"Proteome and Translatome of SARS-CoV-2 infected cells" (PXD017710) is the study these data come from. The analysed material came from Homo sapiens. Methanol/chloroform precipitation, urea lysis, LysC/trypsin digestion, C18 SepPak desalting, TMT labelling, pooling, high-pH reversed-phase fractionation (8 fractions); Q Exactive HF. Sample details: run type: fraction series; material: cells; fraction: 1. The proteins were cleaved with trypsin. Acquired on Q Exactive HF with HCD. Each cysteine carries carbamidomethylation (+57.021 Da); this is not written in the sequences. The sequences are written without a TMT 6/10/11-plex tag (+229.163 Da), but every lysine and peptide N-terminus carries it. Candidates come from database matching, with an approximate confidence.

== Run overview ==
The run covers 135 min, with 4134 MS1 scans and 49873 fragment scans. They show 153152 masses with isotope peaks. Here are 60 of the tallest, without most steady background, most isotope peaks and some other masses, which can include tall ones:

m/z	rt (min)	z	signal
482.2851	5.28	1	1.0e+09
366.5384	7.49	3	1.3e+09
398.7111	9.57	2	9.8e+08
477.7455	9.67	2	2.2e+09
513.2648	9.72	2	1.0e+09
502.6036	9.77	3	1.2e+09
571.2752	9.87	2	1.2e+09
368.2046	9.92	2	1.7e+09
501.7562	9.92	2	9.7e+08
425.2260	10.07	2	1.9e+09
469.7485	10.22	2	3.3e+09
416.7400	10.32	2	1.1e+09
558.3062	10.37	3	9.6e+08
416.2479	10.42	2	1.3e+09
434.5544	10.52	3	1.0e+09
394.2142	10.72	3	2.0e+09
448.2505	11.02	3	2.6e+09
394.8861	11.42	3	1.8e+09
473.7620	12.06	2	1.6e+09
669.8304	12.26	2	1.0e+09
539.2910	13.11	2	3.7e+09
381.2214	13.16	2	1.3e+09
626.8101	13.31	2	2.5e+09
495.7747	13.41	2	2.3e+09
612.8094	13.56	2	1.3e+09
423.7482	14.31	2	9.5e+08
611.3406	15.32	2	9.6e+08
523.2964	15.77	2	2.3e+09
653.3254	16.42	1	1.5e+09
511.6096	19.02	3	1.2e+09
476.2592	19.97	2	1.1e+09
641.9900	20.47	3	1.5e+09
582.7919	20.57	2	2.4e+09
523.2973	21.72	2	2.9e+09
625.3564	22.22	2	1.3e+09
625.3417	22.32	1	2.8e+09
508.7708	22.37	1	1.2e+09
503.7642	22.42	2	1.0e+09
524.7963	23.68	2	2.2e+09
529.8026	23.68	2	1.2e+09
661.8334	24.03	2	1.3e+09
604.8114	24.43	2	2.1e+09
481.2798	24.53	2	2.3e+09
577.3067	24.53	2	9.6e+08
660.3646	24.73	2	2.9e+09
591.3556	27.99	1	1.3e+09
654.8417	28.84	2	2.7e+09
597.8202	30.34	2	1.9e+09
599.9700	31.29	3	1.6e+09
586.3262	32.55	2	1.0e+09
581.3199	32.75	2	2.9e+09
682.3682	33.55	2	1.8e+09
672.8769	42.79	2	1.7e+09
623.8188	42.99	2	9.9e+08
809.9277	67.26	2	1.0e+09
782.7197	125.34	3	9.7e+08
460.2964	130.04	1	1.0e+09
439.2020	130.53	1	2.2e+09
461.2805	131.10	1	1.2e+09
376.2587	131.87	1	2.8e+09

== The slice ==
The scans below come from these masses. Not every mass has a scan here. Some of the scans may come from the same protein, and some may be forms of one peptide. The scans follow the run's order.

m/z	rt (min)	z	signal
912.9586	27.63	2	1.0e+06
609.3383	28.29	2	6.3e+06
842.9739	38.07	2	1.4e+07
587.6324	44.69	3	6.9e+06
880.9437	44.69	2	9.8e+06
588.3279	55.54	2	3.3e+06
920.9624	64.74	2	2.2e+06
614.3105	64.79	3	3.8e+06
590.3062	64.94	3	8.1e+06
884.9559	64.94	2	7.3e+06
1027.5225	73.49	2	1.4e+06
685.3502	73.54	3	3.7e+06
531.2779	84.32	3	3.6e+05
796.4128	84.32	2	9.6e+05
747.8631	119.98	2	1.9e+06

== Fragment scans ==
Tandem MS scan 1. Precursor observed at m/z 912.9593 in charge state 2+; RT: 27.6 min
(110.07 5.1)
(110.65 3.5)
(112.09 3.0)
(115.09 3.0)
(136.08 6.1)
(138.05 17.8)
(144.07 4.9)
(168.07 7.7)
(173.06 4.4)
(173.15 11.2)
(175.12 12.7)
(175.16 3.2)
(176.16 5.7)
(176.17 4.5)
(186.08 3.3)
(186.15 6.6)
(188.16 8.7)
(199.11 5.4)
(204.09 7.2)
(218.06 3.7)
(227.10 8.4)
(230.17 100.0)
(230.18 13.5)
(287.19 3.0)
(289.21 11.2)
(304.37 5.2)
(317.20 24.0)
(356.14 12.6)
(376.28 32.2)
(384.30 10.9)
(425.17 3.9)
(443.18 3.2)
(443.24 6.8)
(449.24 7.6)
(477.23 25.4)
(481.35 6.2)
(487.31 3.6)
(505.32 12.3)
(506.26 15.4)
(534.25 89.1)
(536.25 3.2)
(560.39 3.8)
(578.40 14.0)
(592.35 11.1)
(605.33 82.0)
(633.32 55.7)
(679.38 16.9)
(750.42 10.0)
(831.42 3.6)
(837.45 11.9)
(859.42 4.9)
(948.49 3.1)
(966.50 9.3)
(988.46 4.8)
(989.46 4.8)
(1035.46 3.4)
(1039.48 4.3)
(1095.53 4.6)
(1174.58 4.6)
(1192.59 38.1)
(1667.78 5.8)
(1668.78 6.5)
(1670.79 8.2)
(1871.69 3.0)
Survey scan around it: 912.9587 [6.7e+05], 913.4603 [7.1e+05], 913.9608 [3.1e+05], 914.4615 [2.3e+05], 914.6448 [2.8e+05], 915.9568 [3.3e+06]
Peak labels:
376.28: y1
505.32: y2
592.35: y3
679.38: y4
750.42: y5
837.45: y6
966.50: y7
1095.53: y8
1192.59: y9
317.20: b1
477.23: b2
534.25: b3
633.32: b4
859.42: b6
988.46: b7
487.31: y2-18
948.49: y7-18
1174.58: y9-18
289.21: a1
449.24: a2
506.26: a3
605.33: a4
831.42: a6
199.11: int(PE-28)
218.06: int(CG)
227.10: int(PE)
356.14: int(PEE)
443.18: int(PEES)
230.17: whole tag
989.46: b7+i
Possible identities:
1) SCGVPEESASSEK, probability 0.99

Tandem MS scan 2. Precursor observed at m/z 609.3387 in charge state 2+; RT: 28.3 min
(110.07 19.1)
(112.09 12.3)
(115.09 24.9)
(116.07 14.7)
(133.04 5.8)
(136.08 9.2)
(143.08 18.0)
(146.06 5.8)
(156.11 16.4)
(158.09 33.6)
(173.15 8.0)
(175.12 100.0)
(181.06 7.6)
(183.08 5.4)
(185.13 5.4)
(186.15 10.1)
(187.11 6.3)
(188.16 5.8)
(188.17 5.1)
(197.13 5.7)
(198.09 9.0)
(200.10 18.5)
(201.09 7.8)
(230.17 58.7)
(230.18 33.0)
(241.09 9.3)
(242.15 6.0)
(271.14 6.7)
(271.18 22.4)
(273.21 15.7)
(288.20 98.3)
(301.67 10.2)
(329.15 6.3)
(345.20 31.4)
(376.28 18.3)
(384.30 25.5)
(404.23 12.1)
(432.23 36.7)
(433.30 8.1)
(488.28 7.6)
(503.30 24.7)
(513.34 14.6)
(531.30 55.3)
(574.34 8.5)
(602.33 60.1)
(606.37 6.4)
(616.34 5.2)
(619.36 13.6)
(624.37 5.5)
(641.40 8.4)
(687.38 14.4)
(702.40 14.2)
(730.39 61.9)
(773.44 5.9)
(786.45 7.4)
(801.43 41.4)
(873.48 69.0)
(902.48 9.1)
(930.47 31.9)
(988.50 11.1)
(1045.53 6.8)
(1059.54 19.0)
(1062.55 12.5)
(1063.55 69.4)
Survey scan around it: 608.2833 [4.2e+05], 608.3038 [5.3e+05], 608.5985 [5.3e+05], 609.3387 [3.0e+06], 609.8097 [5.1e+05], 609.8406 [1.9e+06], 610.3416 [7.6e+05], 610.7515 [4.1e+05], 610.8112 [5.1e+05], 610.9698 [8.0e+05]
Peak labels:
175.12: y1
288.20: y2
488.28: y4
616.34: y5
687.38: y6
786.45: y7
873.48: y8
345.20: b1
432.23: b2
531.30: b3
602.33: b4
730.39: b5
801.43: b6
930.47: b7
158.09: y1-17
271.18: y2-17
404.23: a2
503.30: a3
574.34: a4
702.40: a5
773.44: a6
902.48: a7
183.08: int(AE-18)
187.11: int(SV)
200.10: int(AQ)
201.09: int(AE)
271.14: int(AQA)
329.15: int(QAE)
112.09: imm. R-17
230.17: whole tag
Possible identities:
1) DSVAQAELR, probability 0.99

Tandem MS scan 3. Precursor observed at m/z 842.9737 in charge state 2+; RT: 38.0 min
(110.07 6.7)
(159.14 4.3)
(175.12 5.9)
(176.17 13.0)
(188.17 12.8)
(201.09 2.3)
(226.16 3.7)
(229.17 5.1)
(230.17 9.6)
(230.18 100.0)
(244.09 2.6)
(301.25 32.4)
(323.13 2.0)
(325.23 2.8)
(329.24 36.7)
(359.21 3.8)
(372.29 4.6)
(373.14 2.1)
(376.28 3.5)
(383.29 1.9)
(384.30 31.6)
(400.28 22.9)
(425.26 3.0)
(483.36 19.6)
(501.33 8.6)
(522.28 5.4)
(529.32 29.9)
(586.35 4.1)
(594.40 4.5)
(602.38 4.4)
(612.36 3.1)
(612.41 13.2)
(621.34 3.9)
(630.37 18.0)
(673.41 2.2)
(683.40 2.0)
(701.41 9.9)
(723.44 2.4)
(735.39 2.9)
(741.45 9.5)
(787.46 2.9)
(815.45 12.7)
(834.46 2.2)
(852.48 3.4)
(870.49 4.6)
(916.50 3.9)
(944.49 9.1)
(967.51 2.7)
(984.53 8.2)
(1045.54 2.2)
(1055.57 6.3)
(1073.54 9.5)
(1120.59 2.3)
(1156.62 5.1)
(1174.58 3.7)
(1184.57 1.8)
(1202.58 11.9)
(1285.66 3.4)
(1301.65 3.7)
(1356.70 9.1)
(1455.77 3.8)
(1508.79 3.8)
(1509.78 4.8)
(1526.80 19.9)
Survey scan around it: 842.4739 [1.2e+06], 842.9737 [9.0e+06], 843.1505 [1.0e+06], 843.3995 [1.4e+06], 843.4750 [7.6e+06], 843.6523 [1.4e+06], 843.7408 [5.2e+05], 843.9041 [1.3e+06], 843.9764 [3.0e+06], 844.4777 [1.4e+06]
Peak labels: no assignments
Possible identities: no peptide assigned

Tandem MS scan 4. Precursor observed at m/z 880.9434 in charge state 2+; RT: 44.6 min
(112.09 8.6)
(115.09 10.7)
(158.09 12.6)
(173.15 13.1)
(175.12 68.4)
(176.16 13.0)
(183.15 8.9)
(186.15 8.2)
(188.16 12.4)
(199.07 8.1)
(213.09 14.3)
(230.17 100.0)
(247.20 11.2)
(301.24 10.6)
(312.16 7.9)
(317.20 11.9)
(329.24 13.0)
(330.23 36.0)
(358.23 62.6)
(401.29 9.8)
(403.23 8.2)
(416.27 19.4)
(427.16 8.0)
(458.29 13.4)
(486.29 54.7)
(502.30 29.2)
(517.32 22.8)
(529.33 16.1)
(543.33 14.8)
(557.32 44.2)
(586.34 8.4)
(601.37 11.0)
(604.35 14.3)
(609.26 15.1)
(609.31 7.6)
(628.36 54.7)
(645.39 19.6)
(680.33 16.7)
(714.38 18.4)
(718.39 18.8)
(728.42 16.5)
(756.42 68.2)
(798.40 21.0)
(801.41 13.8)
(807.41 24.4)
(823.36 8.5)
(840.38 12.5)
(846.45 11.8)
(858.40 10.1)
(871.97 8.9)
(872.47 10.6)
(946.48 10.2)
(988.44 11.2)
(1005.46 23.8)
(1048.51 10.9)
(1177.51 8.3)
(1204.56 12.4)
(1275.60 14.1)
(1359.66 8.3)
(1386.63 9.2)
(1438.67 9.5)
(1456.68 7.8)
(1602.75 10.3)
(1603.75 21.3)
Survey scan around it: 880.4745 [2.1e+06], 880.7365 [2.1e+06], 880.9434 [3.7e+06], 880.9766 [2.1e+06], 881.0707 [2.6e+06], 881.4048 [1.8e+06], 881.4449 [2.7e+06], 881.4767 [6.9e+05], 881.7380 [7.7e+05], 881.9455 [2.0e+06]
Peak labels:
609.26: y5
1005.46: y9
1204.56: y11
1275.60: y12
358.23: b1
486.29: b2
557.32: b3
628.36: b4
756.42: b5
798.40: b13^2
988.44: y9-17
1386.63: y13-17
330.23: a1
458.29: a2
529.33: a3
728.42: a5
112.09: imm. R-17
230.17: whole tag
Possible identities:
1) QQAAQPLGERDGDF, probability 0.99

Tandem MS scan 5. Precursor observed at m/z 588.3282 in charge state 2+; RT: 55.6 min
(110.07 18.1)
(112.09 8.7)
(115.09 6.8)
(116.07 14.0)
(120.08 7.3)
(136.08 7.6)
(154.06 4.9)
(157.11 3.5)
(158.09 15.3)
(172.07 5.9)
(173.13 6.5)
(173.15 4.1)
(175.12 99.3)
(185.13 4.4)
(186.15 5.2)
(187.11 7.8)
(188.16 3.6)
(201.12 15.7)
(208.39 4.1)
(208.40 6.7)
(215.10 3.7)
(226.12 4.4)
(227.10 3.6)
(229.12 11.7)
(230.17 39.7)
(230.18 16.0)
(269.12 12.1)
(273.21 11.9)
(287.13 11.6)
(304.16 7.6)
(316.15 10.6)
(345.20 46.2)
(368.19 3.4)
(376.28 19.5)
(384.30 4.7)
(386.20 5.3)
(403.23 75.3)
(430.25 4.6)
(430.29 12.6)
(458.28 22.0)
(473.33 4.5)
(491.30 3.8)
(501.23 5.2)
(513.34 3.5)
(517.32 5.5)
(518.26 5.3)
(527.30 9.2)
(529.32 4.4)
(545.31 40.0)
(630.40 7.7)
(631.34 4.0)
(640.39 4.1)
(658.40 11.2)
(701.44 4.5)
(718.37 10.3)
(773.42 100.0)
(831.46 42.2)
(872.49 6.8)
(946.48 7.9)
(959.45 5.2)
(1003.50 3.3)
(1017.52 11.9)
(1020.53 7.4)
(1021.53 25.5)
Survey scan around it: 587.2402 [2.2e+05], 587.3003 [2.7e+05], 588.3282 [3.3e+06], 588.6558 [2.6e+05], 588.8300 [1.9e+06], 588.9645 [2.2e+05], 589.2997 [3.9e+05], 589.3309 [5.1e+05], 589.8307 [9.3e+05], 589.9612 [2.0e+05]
Peak labels:
175.12: y1
304.16: y2
403.23: y3
518.26: y4
631.34: y5
718.37: y6
831.46: y7
345.20: b1
458.28: b2
545.31: b3
658.40: b4
773.42: b5
872.49: b6
157.11: y1-18
158.09: y1-17
287.13: y2-17
386.20: y3-17
501.23: y4-17
527.30: b3-18
640.39: b4-18
430.29: a2
517.32: a3
630.40: a4
173.13: int(IS-28)
187.11: int(DV-28)
201.12: int(IS)
215.10: int(DV)
229.12: int(ID)
316.15: int(SID)
112.09: imm. R-17
230.17: whole tag
Possible identities:
1) DISIDVER, probability 0.99

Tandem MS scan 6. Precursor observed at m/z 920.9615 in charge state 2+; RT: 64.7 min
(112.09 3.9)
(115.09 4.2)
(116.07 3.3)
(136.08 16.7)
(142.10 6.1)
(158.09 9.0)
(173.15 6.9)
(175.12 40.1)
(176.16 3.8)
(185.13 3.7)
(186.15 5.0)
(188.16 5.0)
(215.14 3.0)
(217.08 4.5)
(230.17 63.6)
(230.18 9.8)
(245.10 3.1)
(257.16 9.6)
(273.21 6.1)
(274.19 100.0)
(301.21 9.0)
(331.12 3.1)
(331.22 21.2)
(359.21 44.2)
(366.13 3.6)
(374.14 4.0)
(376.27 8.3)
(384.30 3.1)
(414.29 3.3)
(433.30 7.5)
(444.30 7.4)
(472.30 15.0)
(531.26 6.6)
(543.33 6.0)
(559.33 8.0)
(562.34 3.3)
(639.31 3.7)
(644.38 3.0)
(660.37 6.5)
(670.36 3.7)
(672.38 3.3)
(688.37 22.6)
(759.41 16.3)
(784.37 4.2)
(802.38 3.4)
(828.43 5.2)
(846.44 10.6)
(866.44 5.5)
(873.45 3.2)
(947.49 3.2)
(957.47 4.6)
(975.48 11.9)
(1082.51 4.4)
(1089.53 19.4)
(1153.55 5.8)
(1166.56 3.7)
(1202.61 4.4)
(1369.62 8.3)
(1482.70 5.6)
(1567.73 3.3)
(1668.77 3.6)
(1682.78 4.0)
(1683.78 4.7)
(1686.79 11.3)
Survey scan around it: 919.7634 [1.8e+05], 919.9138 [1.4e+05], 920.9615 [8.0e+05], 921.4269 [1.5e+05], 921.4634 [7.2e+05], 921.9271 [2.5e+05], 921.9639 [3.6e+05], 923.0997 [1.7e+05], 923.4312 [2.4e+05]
Peak labels:
175.12: y1
274.19: y2
639.31: y5
866.44: y7
1082.51: y9
1153.55: y10
1369.62: y12
1482.70: y13
359.21: b1
472.30: b2
559.33: b3
688.37: b4
759.41: b5
846.44: b6
975.48: b7
1089.53: b8
1202.61: b9
1567.73: b12
158.09: y1-17
257.16: y2-17
670.36: b4-18
828.43: b6-18
957.47: b7-18
331.22: a1
444.30: a2
660.37: a4
947.49: a7
217.08: int(SE)
331.12: int(SEN)
366.13: int(YSD)
112.09: imm. R-17
136.08: imm. Y
230.17: whole tag
Possible identities:
1) EISEASENIYSDVR, probability 0.99
Likely also present: ALEESNYELEGK (2+, m/z 920.49): y1 376.27, b2 414.29, y2 433.30, b3 543.33, y3 562.34, b4 672.38, b6 873.45

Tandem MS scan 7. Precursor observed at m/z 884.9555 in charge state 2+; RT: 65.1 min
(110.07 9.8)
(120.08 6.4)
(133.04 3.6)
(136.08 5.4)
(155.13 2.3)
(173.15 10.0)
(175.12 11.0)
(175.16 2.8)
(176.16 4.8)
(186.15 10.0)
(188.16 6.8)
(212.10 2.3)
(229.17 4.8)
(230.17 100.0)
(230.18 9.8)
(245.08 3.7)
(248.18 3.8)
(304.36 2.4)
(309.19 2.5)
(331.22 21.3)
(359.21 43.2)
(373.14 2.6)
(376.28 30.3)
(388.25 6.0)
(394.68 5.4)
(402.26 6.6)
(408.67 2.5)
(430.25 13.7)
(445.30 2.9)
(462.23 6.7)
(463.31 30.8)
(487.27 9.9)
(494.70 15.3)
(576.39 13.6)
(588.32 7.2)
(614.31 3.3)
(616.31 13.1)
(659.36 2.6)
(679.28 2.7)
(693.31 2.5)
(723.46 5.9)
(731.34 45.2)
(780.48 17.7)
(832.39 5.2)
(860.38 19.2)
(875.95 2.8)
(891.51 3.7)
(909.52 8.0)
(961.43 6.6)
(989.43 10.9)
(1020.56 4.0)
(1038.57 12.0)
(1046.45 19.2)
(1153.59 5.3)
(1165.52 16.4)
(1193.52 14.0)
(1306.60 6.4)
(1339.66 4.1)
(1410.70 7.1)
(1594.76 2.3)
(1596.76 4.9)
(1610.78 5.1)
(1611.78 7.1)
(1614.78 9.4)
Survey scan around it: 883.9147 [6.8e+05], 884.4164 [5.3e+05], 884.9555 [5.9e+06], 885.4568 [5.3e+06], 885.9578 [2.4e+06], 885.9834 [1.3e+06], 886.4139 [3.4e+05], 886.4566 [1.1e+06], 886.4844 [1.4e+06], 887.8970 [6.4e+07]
Peak labels:
376.28: y1
463.31: y2
576.39: y3
723.46: y4
780.48: y5
909.52: y6
1038.57: y7
1153.59: y8
1339.66: y10
1410.70: y11
359.21: b1
430.25: b2
487.27: b3
616.31: b4
731.34: b5
860.38: b6
989.43: b7
1046.45: b8
1193.52: b9
1306.60: b10
445.30: y2-18
891.51: y6-18
1020.56: y7-18
331.22: a1
402.26: a2
588.32: a4
832.39: a6
961.43: a7
1165.52: a9
875.95: prec-18^2
245.08: int(ED)
373.14: int(AGED)
120.08: imm. F
230.17: whole tag
Possible identities:
1) EAGEDEEGFLSK, probability 0.99

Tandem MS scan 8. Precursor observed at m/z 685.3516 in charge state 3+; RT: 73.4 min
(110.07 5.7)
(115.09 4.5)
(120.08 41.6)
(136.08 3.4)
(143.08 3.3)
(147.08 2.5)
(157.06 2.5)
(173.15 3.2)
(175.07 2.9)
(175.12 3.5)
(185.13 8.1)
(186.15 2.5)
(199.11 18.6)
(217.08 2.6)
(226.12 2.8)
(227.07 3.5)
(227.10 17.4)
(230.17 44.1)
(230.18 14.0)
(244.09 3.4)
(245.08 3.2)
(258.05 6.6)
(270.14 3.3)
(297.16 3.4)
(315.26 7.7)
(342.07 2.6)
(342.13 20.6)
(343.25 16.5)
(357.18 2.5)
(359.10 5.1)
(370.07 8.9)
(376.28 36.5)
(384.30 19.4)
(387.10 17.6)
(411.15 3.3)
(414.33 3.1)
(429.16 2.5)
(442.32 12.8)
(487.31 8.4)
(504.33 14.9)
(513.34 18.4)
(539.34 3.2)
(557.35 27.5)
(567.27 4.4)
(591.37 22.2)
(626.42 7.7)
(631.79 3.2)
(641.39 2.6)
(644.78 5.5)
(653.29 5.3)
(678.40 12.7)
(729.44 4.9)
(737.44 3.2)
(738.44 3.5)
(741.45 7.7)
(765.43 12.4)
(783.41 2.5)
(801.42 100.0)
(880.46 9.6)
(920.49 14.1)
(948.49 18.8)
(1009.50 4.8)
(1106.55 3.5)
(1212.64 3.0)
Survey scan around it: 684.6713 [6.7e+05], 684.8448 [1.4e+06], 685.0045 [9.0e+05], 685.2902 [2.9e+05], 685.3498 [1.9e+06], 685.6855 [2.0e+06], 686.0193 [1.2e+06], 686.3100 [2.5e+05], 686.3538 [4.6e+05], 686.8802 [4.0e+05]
Peak labels:
376.28: y1
504.33: y2
591.37: y3
678.40: y4
765.43: y5
880.46: y6
1009.50: y7
1106.55: y8
343.25: b1
442.32: b2
557.35: b3
801.42: b5
948.49: b6
487.31: y2-17
539.34: b3-18
783.41: b5-18
315.26: a1
414.33: a2
920.49: a6
147.08: int(SS-28)
157.06: int(SS-18)
175.07: int(SS)
199.11: int(PE-28)
217.08: int(DE-28)
227.07: int(DE-18)
227.10: int(PE)
245.08: int(DE)
342.13: int(PED)
429.16: int(PEDS)
120.08: imm. F
230.17: whole tag
Possible identities:
1) LVDEDFPEDSSSQK, probability 0.99

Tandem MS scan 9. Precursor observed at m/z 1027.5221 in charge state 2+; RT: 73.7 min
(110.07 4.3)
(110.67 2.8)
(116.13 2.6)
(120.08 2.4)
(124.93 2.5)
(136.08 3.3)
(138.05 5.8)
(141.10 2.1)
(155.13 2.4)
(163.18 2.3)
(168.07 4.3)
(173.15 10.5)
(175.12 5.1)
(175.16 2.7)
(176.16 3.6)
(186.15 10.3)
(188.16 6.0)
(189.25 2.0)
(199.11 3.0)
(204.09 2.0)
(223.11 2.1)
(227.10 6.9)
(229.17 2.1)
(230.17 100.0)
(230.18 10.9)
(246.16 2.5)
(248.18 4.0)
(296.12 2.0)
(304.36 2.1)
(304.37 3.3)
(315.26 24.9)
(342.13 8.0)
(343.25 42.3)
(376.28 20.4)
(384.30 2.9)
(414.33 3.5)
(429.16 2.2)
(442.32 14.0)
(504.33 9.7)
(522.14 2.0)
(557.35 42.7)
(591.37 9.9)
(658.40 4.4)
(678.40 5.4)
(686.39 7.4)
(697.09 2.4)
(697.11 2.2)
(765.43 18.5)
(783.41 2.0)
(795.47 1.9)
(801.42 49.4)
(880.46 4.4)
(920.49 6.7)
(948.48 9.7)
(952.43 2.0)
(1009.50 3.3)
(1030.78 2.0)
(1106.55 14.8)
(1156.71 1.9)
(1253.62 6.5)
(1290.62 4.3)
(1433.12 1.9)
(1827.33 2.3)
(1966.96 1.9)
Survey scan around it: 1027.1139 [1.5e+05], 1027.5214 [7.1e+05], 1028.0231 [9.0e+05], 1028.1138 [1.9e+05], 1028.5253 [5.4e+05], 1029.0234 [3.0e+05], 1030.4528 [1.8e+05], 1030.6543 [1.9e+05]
The same neutral mass as scan 8, in a different charge state and at about the same time. The peaks in common include that scan's y1, y2, y3, y4, y5, y6, y7 and y8.
Peak labels:
376.28: y1
504.33: y2
591.37: y3
678.40: y4
765.43: y5
880.46: y6
1009.50: y7
1106.55: y8
1253.62: y9
343.25: b1
442.32: b2
557.35: b3
686.39: b4
801.42: b5
948.48: b6
783.41: b5-18
315.26: a1
414.33: a2
658.40: a4
920.49: a6
199.11: int(PE-28)
227.10: int(PE)
342.13: int(PED)
429.16: int(PEDS)
120.08: imm. F
230.17: whole tag
Possible identities:
1) LVDEDFPEDSSSQK, probability 0.99

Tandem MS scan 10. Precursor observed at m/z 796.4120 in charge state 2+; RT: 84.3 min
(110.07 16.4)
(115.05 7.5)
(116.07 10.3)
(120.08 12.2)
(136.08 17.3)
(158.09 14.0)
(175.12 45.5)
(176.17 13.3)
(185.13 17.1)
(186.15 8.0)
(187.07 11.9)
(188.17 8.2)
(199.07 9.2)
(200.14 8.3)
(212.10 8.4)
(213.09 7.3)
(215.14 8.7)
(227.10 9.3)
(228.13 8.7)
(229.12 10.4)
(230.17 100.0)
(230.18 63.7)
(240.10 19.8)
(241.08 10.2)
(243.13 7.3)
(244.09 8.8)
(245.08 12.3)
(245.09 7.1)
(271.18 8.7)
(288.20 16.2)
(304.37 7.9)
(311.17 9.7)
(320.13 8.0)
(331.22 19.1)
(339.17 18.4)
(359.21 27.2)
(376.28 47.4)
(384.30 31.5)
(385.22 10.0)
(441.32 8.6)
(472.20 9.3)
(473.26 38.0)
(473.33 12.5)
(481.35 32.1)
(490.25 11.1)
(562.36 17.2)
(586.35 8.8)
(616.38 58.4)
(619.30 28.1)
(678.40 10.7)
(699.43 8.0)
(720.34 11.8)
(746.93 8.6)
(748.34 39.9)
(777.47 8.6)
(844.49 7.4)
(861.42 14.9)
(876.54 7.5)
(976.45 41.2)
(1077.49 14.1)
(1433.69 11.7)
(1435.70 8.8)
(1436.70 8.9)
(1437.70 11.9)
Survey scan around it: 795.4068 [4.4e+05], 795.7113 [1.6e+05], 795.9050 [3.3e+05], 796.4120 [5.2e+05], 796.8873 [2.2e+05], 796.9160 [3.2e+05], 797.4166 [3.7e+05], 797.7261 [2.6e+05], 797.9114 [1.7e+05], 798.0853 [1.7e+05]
Peak labels:
175.12: y1
288.20: y2
616.38: y5
844.49: y7
359.21: b1
490.25: b2
619.30: b3
748.34: b4
861.42: b5
976.45: b6
1077.49: b7
158.09: y1-17
271.18: y2-17
385.22: y3-17
331.22: a1
720.34: a4
230.17: whole tag
Possible identities:
1) EMEELDTLNIR, probability 0.99

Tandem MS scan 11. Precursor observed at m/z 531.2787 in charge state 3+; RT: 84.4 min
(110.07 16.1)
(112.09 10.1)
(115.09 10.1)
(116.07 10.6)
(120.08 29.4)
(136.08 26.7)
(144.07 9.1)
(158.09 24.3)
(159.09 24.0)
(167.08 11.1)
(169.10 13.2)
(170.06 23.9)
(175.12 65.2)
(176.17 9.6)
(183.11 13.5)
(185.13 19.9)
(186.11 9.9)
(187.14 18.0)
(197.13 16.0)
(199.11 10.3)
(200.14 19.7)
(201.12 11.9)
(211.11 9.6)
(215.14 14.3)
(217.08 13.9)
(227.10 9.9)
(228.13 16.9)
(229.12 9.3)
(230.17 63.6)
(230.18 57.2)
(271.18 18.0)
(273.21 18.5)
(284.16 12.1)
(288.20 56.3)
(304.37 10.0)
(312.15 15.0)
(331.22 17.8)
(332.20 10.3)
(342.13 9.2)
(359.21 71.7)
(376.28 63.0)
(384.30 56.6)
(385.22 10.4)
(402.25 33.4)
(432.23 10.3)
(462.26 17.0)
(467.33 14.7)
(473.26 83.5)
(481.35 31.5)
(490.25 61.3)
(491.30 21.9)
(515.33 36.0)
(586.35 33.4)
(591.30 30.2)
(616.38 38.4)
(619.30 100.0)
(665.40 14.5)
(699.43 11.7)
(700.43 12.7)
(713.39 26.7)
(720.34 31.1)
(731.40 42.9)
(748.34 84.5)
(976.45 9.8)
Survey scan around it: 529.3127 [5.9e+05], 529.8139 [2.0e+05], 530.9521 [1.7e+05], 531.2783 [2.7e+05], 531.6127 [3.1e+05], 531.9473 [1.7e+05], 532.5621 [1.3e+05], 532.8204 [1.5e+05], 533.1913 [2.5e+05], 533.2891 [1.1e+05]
Same neutral mass as scan 10, in a different charge state and at about the same time. Shared peaks include scan 10's b1, b2, b3, b4, b6, y1, y2 and y5.
Peak labels:
175.12: y1
288.20: y2
402.25: y3
515.33: y4
616.38: y5
731.40: y6
359.21: b1
490.25: b2
619.30: b3
748.34: b4
976.45: b6
158.09: y1-17
271.18: y2-17
385.22: y3-17
713.39: y6-18
331.22: a1
462.26: a2
591.30: a3
720.34: a4
187.14: int(TL-28)
197.13: int(TL-18)
200.14: int(LN-28)
201.12: int(LD-28)
215.14: int(TL)
217.08: int(DT)
228.13: int(LN)
229.12: int(LD)
112.09: imm. R-17
230.17: whole tag
Possible identities:
1) EMEELDTLNIR, probability 0.99

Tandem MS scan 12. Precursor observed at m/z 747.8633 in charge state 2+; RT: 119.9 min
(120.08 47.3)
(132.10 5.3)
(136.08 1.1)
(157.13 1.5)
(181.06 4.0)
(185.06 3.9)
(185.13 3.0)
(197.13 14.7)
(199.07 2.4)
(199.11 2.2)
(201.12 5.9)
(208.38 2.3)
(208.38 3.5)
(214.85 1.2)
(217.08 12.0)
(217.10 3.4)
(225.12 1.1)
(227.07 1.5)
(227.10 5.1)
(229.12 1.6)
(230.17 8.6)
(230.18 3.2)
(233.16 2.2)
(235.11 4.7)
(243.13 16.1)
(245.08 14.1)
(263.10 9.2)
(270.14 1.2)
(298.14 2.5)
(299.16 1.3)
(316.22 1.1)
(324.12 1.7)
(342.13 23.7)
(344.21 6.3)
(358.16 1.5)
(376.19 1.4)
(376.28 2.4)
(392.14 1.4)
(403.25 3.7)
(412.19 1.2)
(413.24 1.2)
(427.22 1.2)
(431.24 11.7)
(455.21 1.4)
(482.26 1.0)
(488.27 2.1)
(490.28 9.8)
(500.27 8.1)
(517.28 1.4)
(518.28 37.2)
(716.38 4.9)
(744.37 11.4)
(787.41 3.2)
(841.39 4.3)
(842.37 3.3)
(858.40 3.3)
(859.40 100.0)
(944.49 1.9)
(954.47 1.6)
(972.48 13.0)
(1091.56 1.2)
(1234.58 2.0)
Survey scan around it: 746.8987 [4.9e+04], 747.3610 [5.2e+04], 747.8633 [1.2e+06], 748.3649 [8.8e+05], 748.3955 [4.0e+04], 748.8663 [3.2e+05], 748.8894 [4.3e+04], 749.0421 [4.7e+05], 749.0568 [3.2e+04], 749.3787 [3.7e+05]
Peak labels:
132.10: y1
344.21: b1
431.24: b2
518.28: b3
744.37: b5
859.40: b6
972.48: b7
1234.58: b9
243.13: y2-18
358.16: y3-18
413.24: b2-18
500.27: b3-18
841.39: b6-18
842.37: b6-17
954.47: b7-18
316.22: a1
403.25: a2
490.28: a3
716.38: a5
944.49: a7
199.11: int(PE-28)
201.12: int(DL-28)
217.08: int(ED-28)
227.07: int(ED-18)
227.10: int(PE)
229.12: int(DL)
235.11: int(FD-28)
245.08: int(ED)
263.10: int(FD)
324.12: int(PED-18)
342.13: int(PED)
376.19: int(DLF)
392.14: int(FDE)
455.21: int(PEDL)
120.08: imm. F
230.17: whole tag
Possible identities:
1) NSSPEDLFDEI, probability 0.99

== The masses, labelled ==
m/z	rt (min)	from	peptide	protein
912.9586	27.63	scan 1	SCGVPEESASSEK	DCAF6
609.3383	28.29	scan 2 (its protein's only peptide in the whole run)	DSVAQAELR	LRRC14 (rests on one peptide)
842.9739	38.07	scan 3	unassigned	-
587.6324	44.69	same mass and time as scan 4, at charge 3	QQAAQPLGERDGDF	PCYT2
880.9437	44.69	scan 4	QQAAQPLGERDGDF	PCYT2
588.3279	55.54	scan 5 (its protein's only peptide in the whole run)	DISIDVER	BOD1L1 (rests on one peptide)
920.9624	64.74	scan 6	EISEASENIYSDVR	AHCTF1
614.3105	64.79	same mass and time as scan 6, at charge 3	EISEASENIYSDVR	AHCTF1
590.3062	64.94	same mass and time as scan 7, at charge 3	EAGEDEEGFLSK	DNAJA3
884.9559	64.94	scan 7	EAGEDEEGFLSK	DNAJA3
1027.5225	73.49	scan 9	LVDEDFPEDSSSQK	RIMOC1
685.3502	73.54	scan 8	LVDEDFPEDSSSQK	RIMOC1
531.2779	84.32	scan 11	EMEELDTLNIR	DCAF6
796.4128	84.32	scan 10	EMEELDTLNIR	DCAF6
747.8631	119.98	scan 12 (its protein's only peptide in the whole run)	NSSPEDLFDEI	XRCC4 (rests on one peptide)

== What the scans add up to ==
- Scans 1, 10 and 11: 2 peptides of DDB1- and CUL4-associated factor 6 (DCAF6, Q58WW2). These scans cover residues 592-604 and 695-705 of its 860 residues.